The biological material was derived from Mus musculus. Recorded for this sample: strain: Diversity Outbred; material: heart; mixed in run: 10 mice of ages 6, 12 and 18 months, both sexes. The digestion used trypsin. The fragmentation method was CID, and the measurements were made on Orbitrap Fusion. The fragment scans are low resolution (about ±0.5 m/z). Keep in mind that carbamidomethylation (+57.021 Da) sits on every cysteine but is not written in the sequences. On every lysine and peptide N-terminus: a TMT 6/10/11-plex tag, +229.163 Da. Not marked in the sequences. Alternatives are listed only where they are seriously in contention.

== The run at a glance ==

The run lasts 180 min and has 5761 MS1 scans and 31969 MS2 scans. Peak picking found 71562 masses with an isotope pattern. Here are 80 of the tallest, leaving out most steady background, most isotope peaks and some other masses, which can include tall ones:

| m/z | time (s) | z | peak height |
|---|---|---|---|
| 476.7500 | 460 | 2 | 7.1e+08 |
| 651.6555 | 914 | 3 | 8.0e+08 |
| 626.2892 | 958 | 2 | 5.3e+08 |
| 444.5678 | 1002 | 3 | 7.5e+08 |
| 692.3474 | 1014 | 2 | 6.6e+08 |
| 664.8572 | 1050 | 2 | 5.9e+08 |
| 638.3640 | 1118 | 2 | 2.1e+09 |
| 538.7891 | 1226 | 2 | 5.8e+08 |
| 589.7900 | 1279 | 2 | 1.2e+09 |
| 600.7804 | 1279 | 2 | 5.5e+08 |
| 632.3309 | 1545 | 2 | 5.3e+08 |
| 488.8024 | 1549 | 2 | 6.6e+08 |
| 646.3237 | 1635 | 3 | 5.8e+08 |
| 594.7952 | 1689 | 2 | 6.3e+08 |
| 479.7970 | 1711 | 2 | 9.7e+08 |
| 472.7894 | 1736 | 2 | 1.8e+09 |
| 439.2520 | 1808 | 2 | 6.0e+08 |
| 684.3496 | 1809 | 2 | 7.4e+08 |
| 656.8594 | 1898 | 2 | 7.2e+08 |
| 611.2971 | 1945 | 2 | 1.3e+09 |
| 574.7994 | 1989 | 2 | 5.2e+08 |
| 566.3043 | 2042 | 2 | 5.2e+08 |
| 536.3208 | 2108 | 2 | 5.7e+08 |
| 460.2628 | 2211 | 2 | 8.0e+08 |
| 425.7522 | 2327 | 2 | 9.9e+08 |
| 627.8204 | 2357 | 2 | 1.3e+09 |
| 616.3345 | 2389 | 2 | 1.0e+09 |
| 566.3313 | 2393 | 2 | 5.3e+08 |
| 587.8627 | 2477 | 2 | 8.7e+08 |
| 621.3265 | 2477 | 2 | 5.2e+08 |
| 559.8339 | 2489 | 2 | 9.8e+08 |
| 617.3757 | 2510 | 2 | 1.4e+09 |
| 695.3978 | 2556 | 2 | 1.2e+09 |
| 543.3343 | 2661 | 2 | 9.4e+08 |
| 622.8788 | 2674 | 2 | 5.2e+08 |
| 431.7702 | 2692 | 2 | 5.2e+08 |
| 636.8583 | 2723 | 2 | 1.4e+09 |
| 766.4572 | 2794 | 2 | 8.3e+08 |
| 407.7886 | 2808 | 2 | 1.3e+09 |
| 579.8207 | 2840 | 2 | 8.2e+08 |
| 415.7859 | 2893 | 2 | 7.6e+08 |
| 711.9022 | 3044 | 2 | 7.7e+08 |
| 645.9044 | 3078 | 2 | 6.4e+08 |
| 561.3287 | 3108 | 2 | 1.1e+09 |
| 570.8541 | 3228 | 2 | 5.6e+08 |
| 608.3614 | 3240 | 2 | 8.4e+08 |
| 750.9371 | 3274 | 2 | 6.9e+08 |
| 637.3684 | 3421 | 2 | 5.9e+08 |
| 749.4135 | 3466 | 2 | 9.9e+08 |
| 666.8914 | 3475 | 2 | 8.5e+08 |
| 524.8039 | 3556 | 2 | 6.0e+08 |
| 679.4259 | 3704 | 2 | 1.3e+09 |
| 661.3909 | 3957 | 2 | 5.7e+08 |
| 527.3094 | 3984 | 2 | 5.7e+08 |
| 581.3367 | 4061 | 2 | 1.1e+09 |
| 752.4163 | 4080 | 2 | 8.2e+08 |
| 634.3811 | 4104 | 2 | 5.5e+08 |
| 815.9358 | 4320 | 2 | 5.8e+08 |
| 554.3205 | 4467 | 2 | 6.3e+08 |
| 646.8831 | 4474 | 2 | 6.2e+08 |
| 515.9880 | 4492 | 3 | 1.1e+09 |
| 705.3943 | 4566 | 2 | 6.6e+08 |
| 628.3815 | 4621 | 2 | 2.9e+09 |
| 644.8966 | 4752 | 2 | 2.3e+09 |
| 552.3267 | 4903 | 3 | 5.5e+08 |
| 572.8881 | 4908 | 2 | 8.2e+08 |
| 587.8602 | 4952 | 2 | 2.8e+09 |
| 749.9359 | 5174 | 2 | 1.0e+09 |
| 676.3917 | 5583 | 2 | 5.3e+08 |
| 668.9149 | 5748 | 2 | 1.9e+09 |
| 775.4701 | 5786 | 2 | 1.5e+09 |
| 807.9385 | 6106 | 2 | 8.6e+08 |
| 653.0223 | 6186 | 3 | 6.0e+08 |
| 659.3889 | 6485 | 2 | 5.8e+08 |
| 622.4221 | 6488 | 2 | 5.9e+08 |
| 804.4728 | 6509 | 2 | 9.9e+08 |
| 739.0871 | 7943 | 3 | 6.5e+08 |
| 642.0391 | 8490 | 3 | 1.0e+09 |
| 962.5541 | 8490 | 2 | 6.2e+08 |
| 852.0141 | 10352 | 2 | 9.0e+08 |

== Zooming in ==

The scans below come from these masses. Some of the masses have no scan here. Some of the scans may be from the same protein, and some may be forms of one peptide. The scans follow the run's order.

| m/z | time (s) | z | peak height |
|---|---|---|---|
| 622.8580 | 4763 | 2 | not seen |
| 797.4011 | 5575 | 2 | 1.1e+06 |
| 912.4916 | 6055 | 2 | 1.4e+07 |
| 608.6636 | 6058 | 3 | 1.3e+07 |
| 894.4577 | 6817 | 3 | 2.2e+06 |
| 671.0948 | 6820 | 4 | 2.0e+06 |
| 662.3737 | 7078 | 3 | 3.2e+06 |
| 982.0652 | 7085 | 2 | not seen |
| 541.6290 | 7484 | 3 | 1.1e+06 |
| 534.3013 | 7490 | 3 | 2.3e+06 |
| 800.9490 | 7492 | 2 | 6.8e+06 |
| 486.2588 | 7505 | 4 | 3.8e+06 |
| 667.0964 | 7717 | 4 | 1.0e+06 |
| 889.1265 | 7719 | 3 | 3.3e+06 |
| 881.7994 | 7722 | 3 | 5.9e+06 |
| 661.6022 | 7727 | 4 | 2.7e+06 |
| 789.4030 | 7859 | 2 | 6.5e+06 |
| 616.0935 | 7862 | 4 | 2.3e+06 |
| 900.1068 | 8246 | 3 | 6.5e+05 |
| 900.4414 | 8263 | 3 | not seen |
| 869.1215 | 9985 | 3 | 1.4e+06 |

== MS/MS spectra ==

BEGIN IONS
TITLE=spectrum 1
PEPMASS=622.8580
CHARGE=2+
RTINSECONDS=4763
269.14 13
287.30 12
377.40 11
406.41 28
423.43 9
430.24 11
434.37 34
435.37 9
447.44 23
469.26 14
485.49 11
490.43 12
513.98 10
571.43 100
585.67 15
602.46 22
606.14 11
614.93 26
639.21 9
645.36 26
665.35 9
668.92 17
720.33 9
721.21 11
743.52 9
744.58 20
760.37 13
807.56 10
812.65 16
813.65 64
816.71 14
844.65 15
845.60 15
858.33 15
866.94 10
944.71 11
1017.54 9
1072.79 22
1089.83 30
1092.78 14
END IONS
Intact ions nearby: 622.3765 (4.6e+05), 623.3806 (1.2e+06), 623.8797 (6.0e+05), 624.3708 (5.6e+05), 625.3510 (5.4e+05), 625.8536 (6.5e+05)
Top hit: unidentified

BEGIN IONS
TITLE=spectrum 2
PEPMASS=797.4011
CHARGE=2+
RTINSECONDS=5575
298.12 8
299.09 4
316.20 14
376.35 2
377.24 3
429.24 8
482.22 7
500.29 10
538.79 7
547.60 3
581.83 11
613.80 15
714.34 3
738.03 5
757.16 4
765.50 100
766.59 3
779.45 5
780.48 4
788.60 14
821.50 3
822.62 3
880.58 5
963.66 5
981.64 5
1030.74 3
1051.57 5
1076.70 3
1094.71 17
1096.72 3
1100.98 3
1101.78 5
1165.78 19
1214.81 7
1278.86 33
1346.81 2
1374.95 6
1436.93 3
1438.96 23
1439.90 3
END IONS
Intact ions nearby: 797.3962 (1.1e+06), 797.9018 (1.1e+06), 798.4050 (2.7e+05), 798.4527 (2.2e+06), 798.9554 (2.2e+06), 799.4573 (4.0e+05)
Top hit: FLNM[Oxidation]ETIALCH, 0.99
Labelled peaks: y2 +CH at 316.20 | y3 +L at 429.24 | y4 +A at 500.29 | b1 +F at 377.24 | b5 at 880.58 | b6 +T at 981.64 | b7 +I at 1094.71 | b8 +A at 1165.78 | b9 +L at 1278.86 | b10 +C at 1438.96 | y2-H2O at 298.12 | b6-H2O at 963.66 | b7-H2O at 1076.70 | precursor-H2O 2+ at 788.60 | b10 isotope at 1439.90

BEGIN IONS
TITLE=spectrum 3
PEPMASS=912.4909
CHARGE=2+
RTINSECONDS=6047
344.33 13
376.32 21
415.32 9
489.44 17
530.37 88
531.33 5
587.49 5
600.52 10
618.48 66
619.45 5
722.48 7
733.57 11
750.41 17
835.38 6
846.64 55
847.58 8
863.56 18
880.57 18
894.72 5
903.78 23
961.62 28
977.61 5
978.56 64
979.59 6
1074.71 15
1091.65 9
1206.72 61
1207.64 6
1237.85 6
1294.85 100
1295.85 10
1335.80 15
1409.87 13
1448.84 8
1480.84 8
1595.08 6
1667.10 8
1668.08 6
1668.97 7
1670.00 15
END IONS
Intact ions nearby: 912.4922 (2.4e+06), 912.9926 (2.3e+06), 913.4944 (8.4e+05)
Top hit: NADGYIDLDELK, 0.99
Labelled peaks: y1 +K at 376.32 | y2 +L at 489.44 | y3 +E at 618.48 | y4 +D at 733.57 | y5 +L at 846.64 | y6 +D at 961.62 | y7 +I at 1074.71 | y8 +Y at 1237.85 | y9 +G at 1294.85 | y10 +D at 1409.87 | y11 +A at 1480.84 | b1 +N at 344.33 | b2 +A at 415.32 | b3 +D at 530.37 | b4 +G at 587.49 | b5 +Y at 750.41 | b6 +I at 863.56 | b7 +D at 978.56 | b8 +L at 1091.65 | b9 +D at 1206.72 | b10 +E at 1335.80 | b11 +L at 1448.84 | y3-H2O at 600.52 | a5 at 722.48 | precursor-H2O 2+ at 903.78 | b3 isotope at 531.33 | y5 isotope at 847.58 | b7 isotope at 979.59 | b9 isotope at 1207.64 | y9 isotope at 1295.85

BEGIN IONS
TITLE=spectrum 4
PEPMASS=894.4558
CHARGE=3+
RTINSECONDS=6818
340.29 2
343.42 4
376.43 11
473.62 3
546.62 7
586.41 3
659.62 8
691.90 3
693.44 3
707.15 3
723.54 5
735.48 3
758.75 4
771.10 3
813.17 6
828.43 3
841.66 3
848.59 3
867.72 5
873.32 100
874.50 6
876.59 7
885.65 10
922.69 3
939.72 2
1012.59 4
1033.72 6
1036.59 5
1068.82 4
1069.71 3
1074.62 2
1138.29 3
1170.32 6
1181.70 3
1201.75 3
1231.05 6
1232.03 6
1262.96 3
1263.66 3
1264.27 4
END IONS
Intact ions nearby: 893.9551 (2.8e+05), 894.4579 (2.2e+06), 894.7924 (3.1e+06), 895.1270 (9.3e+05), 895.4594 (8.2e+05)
Top hit: LTGSYNTM[Oxidation]VGNNEGSMVLGLK + a sodium ion in place of a proton (+21.982 Da) (site open), 0.40
Labelled peaks: y1 +K at 376.43 | y3 +GL at 546.62 | y4 +L at 659.62 | y5 +V at 758.75 | y8 +GSM at 1033.72 | y11 2+ +NNE[Cation:Na] at 707.15 | y12 2+ +G at 735.48 | y20 2+ at 1170.32 | b1 +L at 343.42 | b18 2+ at 1068.82 | b6-NH3 at 848.59 | a5 at 723.54

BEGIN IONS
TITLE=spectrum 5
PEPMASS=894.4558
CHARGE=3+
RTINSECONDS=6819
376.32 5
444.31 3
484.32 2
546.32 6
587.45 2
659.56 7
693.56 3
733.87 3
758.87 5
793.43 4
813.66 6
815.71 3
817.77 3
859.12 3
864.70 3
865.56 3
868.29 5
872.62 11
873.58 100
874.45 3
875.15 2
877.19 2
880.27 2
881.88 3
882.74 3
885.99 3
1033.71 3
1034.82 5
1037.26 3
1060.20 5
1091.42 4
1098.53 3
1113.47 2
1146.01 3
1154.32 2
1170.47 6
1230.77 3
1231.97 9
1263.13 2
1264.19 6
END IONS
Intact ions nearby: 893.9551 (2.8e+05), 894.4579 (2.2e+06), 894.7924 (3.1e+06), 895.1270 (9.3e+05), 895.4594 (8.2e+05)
Top hit: LTGSYNTM[Oxidation]VGNNEGSMVLGLK plus a sodium ion in place of a proton (+21.982 Da), site not determined, 0.85
Labelled peaks: y1 +K at 376.32 | y4 +LGL at 659.56 | y8 at 1033.71 | b2 +LT at 444.31 | b6 at 865.56 | b8 +TM[Oxidation] at 1113.47 | y6-NH3 at 872.62

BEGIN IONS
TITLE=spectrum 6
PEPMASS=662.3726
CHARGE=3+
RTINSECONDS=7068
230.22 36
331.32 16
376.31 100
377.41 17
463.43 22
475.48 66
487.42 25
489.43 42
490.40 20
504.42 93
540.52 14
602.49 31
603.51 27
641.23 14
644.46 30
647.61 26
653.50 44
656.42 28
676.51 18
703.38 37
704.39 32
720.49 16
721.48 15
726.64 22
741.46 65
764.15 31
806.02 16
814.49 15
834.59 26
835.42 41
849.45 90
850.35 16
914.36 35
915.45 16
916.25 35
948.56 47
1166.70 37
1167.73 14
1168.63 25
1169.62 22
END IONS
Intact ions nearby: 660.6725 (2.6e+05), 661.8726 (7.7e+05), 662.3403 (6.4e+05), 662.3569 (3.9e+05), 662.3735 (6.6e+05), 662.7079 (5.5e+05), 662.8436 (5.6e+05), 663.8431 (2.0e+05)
Top hit: TQAIFPISSLGDQK + a sodium ion in place of a proton (+21.982 Da) (site open), 0.40 or SKGFGSGSPGNSSK selected as M+1, 0.05
Another sequence also explains some of the peaks.
Labelled peaks, taking the likeliest candidate: y1 +K at 376.31 | y2 +Q at 504.42 | y3 +D[Cation:Na] at 641.23 | y12 2+ at 764.15 | b1 +T at 331.32 | b10 2+ at 644.46 | b12 2+ +GD[Cation:Na] at 741.46 | y2-NH3 at 487.42 | precursor-H2O 3+ at 656.42 | y1 isotope at 377.41

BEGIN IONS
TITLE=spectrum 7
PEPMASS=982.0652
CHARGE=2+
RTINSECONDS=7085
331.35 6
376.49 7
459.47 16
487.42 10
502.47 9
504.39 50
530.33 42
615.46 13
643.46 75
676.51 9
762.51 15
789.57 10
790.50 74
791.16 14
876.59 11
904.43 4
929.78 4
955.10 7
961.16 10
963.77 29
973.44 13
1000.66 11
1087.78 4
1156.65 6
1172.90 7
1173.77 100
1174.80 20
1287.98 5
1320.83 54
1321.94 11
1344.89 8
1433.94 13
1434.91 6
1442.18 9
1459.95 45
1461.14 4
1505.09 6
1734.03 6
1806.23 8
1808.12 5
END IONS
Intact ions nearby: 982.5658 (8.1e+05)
Top hit: TQAIFPISSLGDQK, 0.99
Labelled peaks: y1 +K at 376.49 | y2 +Q at 504.39 | y4 +GD at 676.51 | y5 +L at 789.57 | y6 +S at 876.59 | y7 +S at 963.77 | y9 +PI at 1173.77 | y10 +F at 1320.83 | y11 +I at 1433.94 | y12 +A at 1505.09 | b1 +T at 331.35 | b2 +Q at 459.47 | b3 +A at 530.33 | b4 +I at 643.46 | b5 +F at 790.50 | b7 +PI at 1000.66 | b8 +S at 1087.78 | b9 +S at 1174.80 | b10 +L at 1287.98 | b11 +G at 1344.89 | b12 +D at 1459.95 | y2-NH3 at 487.42 | a3 at 502.47 | a4 at 615.46 | a5 at 762.51 | precursor-H2O 2+ at 973.44 | y10 isotope at 1321.94 | y11 isotope at 1434.91 | b12 isotope at 1461.14

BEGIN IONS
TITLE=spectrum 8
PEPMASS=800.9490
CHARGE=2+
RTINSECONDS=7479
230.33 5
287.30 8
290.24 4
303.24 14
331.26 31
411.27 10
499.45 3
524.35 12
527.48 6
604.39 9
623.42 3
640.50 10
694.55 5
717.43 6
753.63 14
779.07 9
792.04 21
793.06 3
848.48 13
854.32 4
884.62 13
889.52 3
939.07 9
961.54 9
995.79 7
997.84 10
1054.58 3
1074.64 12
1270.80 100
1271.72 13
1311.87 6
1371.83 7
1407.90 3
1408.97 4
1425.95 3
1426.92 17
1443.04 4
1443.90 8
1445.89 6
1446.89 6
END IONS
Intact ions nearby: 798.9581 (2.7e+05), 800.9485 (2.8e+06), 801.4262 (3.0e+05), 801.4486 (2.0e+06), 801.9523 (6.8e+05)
Top hit: TPVLLMLGQEDR, 0.99
Labelled peaks: y2 +DR at 290.24 | y5 +GQE at 604.39 | y6 +L at 717.43 | y7 +M at 848.48 | y8 +L at 961.54 | y9 +L at 1074.64 | y11 +PV at 1270.80 | b1 +T at 331.26 | b3 +PV at 527.48 | b4 +L at 640.50 | b5 +L at 753.63 | b6 +M at 884.62 | b7 +L at 997.84 | b10 +GQE at 1311.87 | b11 +D at 1426.92 | b11-H2O at 1408.97 | a1 at 303.24 | a3 at 499.45 | precursor-H2O 2+ at 792.04 | y11 isotope at 1271.72

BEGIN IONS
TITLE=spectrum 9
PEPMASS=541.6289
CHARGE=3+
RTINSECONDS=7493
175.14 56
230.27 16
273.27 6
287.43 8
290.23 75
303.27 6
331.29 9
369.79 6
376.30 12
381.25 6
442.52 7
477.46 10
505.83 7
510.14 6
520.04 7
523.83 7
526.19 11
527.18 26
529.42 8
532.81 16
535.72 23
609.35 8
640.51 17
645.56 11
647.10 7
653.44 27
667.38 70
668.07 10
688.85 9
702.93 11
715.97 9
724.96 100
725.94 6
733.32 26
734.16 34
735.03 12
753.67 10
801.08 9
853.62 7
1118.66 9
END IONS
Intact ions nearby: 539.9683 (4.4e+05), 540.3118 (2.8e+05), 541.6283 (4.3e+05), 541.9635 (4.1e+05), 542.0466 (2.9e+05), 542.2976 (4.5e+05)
Relative to scan 8, this peptide measures about 21.98 Da heavier. The peaks in common include scan 8's b1, b4, b5 and y2.
Top hit: TPVLLMLGQEDR plus a sodium ion in place of a proton (+21.982 Da), site not determined, 0.90
Labelled peaks: y1 +R at 175.14 | y2 +D at 290.23 | y11 2+ at 647.10 | b1 +T at 331.29 | b4 +PVL at 640.51 | b5 +L at 753.67 | b10 2+ at 667.38 | b11 2+ +D at 724.96 | y2-NH3 at 273.27 | y5-NH3 at 609.35 | b11-H2O 2+ at 715.97 | a1 at 303.27 | precursor-H2O 3+ at 535.72

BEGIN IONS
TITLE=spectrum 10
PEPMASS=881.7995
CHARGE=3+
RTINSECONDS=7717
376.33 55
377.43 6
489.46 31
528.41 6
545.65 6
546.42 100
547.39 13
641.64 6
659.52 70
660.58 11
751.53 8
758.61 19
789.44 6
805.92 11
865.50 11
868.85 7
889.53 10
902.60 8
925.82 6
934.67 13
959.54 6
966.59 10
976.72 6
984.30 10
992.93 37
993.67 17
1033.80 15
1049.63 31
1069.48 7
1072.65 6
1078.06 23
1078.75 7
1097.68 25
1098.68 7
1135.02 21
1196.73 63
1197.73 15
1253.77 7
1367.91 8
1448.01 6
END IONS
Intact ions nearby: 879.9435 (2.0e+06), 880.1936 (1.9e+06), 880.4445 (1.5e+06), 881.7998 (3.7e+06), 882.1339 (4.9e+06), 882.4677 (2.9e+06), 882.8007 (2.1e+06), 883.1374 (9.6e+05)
Relative to scan 5, the neutral mass is about 37.97 Da lighter. Recurring here: that scan's b6, y1, y4 and y8.
Top hit: LTGSYNTMVGNNEGSMVLGLK, 0.99
Labelled peaks: y1 +K at 376.33 | y2 +L at 489.46 | y3 +G at 546.42 | y4 +L at 659.52 | y5 +V at 758.61 | y6 +M at 889.53 | y7 +S at 976.72 | y8 +G at 1033.80 | y12 at 1448.01 | b5 at 751.53 | b6 +N at 865.50 | b7 +T at 966.59 | b8 +M at 1097.68 | b9 +V at 1196.73 | b10 +G at 1253.77 | b11 +N at 1367.91 | b13 2+ +NE at 805.92 | b17 2+ at 992.93 | b18 2+ +L at 1049.63 | b19 2+ +G at 1078.06 | b20 2+ +L at 1135.02 | y3-H2O at 528.41 | y4-H2O at 641.64 | b16-H2O 2+ at 934.67 | b17-H2O 2+ at 984.30 | y1 isotope at 377.43 | y3 isotope at 547.39 | y4 isotope at 660.58 | b8 isotope at 1098.68 | b9 isotope at 1197.73

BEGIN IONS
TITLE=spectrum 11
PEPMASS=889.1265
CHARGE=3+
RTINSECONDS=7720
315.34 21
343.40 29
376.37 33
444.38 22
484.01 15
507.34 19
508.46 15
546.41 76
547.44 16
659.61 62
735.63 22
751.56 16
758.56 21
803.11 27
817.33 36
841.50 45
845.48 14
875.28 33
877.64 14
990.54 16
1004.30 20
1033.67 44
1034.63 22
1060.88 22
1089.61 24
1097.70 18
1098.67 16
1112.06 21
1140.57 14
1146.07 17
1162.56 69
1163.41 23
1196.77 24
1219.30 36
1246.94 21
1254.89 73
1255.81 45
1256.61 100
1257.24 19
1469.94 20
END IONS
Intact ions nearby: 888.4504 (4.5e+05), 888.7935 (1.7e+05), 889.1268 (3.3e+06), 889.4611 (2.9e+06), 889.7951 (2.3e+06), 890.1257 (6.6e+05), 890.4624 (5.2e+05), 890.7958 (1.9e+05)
Compared with scan 5, the neutral mass is about 15.99 Da lighter. Shared peaks include scan 5's b2, y1, y4 and y8. Shifted by that mass: that scan's b8 to 1097.70.
Top hit: LTGSYNTMVGNNEGSMVLGLK and a sodium ion in place of a proton (+21.982 Da), position not fixed by the fragments, 0.90
Labelled peaks: y1 +K at 376.37 | y3 +GL at 546.41 | y4 +L at 659.61 | y5 +V at 758.56 | y8 +GSM at 1033.67 | y12 at 1469.94 | y12 2+ at 735.63 | y20 2+ at 1162.56 | b1 +L at 343.40 | b2 +T at 444.38 | b5 +GSY at 751.56 | b7 2+ +NT at 484.01 | b8 +M at 1097.70 | b9 +V at 1196.77 | b13 2+ at 817.33 | b14 2+ +G at 845.48 | b17 2+ +SMV at 1004.30 | b18 2+ +L at 1060.88 | y14-H2O 2+ at 841.50 | a1 at 315.34 | y3 isotope at 547.44 | y8 isotope at 1034.63

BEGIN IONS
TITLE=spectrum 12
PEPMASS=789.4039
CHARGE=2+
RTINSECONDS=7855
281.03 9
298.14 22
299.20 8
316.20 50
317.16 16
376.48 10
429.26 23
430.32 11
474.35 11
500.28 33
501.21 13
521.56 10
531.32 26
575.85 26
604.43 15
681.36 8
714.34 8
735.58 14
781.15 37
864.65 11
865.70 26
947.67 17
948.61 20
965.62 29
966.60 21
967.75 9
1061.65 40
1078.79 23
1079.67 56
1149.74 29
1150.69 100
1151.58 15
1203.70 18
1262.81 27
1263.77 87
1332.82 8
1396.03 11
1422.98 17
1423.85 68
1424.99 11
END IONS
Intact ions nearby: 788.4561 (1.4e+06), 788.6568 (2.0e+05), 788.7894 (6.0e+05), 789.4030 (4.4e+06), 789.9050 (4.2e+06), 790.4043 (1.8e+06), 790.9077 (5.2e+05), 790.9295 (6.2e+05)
Relative to scan 2, the neutral mass is about 15.99 Da lighter. Recurring here: scan 2's y2, y3 and y4. Shifted by that mass: that scan's b5 to 864.65, b6 to 965.62, b7 to 1078.79, b8 to 1149.74, b9 to 1262.81.
Top hit: FLNMETIALCH, 0.99
Labelled peaks: y2 +CH at 316.20 | y3 +L at 429.26 | y4 +A at 500.28 | y6 +TI at 714.34 | b3 +FLN at 604.43 | b4 +M at 735.58 | b5 +E at 864.65 | b6 +T at 965.62 | b7 +I at 1078.79 | b8 +A at 1149.74 | b9 +L at 1262.81 | y2-H2O at 298.14 | b6-H2O at 947.67 | b6-NH3 at 948.61 | b7-NH3 at 1061.65 | y4 isotope at 501.21 | b6 isotope at 966.60

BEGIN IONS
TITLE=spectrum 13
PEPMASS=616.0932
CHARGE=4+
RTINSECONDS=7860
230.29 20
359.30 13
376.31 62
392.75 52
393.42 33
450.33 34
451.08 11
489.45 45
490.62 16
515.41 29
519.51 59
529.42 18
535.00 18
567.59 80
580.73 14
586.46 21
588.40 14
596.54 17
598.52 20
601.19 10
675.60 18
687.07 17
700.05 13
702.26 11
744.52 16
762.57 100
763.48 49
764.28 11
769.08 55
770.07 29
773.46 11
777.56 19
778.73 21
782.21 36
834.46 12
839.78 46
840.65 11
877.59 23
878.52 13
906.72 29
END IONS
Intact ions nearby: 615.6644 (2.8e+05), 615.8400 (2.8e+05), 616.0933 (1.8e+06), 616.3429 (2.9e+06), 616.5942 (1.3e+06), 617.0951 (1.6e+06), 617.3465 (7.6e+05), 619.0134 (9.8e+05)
Top hit: EVGVYEALKDDSWLK and a sodium ion in place of a proton (+21.982 Da), position not fixed by the fragments, 0.90
Labelled peaks: y1 +K at 376.31 | y2 +L at 489.45 | y3 +W at 675.60 | y4 +S at 762.57 | y5 2+ +D[Cation:Na] at 450.33 | y9 2+ at 778.73 | y9 3+ at 519.51 | b1 +E at 359.30 | b3 +VG at 515.41 | b5 +VY at 777.56 | b6 +E at 906.72 | b10 2+ at 782.21 | y4-H2O at 744.52 | b4-H2O at 596.54 | a4 at 586.46 | y2 isotope at 490.62 | y4 isotope at 763.48

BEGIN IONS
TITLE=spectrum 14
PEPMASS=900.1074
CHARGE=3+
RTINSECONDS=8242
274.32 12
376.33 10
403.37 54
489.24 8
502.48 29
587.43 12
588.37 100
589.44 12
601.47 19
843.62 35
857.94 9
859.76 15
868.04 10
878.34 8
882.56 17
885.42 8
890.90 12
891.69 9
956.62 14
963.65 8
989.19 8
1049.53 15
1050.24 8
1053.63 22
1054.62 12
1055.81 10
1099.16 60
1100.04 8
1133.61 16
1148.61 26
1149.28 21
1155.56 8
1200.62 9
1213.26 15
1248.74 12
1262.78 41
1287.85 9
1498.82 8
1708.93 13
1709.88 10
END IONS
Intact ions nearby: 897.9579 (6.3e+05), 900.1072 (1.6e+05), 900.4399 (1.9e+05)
Top hit: AMGVPMM[Oxidation]GLDYSDEINQVVEVR, 0.55 or AMGVPM[Oxidation]MGLDYSDEINQVVEVR, 0.40
The fragments leave the site open.
Labelled peaks, taking the likeliest candidate: y2 +VR at 274.32 | y3 +E at 403.37 | y4 +V at 502.48 | y5 +V at 601.47 | y7 +NQ at 843.62 | y8 +I at 956.62 | y10 +DE at 1200.62 | y11 +S at 1287.85 | b3 +AMG at 489.24 | b4 +V at 588.37 | b7 +PMM[Oxidation] at 963.65 | b9 +GL at 1133.61 | b10 +D at 1248.74 | b12 +YS at 1498.82 | b17 2+ at 1049.53 | b18 2+ +V at 1099.16 | b19 2+ +V at 1148.61 | b20 2+ +E at 1213.26 | b21 2+ +V at 1262.78 | y15-H2O 2+ at 859.76 | b4 isotope at 589.44

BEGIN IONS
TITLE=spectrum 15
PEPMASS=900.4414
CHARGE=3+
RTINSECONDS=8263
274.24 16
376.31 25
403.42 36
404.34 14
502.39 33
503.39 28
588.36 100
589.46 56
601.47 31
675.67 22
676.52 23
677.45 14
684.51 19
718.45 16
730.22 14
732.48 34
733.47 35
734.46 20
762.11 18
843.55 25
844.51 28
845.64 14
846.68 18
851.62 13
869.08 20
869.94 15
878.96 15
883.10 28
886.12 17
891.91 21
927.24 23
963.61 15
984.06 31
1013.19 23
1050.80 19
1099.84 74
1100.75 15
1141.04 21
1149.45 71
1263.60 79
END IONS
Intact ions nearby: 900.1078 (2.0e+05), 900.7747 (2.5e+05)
Top hit: AMGVPMM[Oxidation]GLDYSDEINQVVEVR selected as M+1, 0.40 or AMGVPM[Oxidation]MGLDYSDEINQVVEVR selected as M+1, 0.30
The fragments leave the site open.
Labelled peaks, taking the likeliest candidate: y2 +VR at 274.24 | y3 +E at 403.42 | y4 +V at 502.39 | y5 +V at 601.47 | y7 +NQ at 843.55 | b4 at 588.36 | b7 +PMM[Oxidation] at 963.61

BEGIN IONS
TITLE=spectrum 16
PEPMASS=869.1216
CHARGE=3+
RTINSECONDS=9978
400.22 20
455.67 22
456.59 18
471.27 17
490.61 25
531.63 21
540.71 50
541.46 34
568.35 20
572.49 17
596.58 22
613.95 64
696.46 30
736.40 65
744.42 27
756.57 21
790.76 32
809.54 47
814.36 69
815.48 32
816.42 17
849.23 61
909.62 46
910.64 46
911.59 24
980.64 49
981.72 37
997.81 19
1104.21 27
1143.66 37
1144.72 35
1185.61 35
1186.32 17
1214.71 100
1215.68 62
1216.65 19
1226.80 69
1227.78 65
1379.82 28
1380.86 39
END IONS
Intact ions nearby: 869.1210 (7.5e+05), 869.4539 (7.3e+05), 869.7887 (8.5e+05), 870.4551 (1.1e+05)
Top hit: QPLQITSTQPACAAPVELAYAF, 0.99
Labelled peaks: y3 +YAF at 400.22 | y4 +A at 471.27 | y8 at 909.62 | y9 +A at 980.64 | y13 at 1379.82 | b3 +QPL at 568.35 | b4 +Q at 696.46 | b5 +I at 809.54 | b6 +T at 910.64 | b7 +S at 997.81 | b9 +TQ at 1226.80 | b14 2+ at 849.23 | b20 2+ at 1185.61 | b6 isotope at 911.59 | y9 isotope at 981.72 | b9 isotope at 1227.78

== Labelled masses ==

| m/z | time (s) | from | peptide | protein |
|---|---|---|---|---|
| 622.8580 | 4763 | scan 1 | unknown | - |
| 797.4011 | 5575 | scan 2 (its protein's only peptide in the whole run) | FLNM[Oxidation]ETIALCH | Tesc (rests on one peptide) |
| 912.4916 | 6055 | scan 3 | NADGYIDLDELK | Tnnc1 |
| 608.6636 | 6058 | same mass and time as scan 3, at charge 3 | NADGYIDLDELK | Tnnc1 |
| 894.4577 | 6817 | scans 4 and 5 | LTGSYNTM[Oxidation]VGNNEGSMVLGLK + a sodium ion in place of a proton (+21.982 Da) (site open) | Samm50 |
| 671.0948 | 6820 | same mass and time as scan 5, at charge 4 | LTGSYNTM[Oxidation]VGNNEGSMVLGLK + a sodium ion in place of a proton (+21.982 Da) (site open) | Samm50 |
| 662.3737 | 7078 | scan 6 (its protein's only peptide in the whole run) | TQAIFPISSLGDQK, carrying a sodium ion in place of a proton (+21.982 Da) at an undetermined site (only a guess) | Epb42, if the peptide is right (rests on one peptide) |
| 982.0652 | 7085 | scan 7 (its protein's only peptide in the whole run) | TQAIFPISSLGDQK | Epb42 (rests on one peptide) |
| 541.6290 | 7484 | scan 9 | TPVLLMLGQEDR with a sodium ion in place of a proton (+21.982 Da); the site is not settled | Apeh |
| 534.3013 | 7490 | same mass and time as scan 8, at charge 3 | TPVLLMLGQEDR | Apeh |
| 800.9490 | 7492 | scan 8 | TPVLLMLGQEDR | Apeh |
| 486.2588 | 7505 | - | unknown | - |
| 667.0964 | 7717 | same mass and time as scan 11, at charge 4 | LTGSYNTMVGNNEGSMVLGLK and a sodium ion in place of a proton (+21.982 Da), position not fixed by the fragments | Samm50 |
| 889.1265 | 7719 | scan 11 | LTGSYNTMVGNNEGSMVLGLK plus a sodium ion in place of a proton (+21.982 Da), site not determined | Samm50 |
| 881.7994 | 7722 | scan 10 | LTGSYNTMVGNNEGSMVLGLK | Samm50 |
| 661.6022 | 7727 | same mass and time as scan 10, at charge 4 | LTGSYNTMVGNNEGSMVLGLK | Samm50 |
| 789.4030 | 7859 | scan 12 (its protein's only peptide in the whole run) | FLNMETIALCH | Tesc (rests on one peptide) |
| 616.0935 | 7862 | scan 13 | EVGVYEALKDDSWLK, carrying a sodium ion in place of a proton (+21.982 Da) at an undetermined site | Mdh1 |
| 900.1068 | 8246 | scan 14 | AMGVPMM[Oxidation]GLDYSDEINQVVEVR (site uncertain) | Pzp |
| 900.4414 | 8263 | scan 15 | AMGVPMM[Oxidation]GLDYSDEINQVVEVR selected as M+1 (only a guess) | Pzp, if the peptide is right |
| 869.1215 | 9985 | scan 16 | QPLQITSTQPACAAPVELAYAF | Nhlrc2 |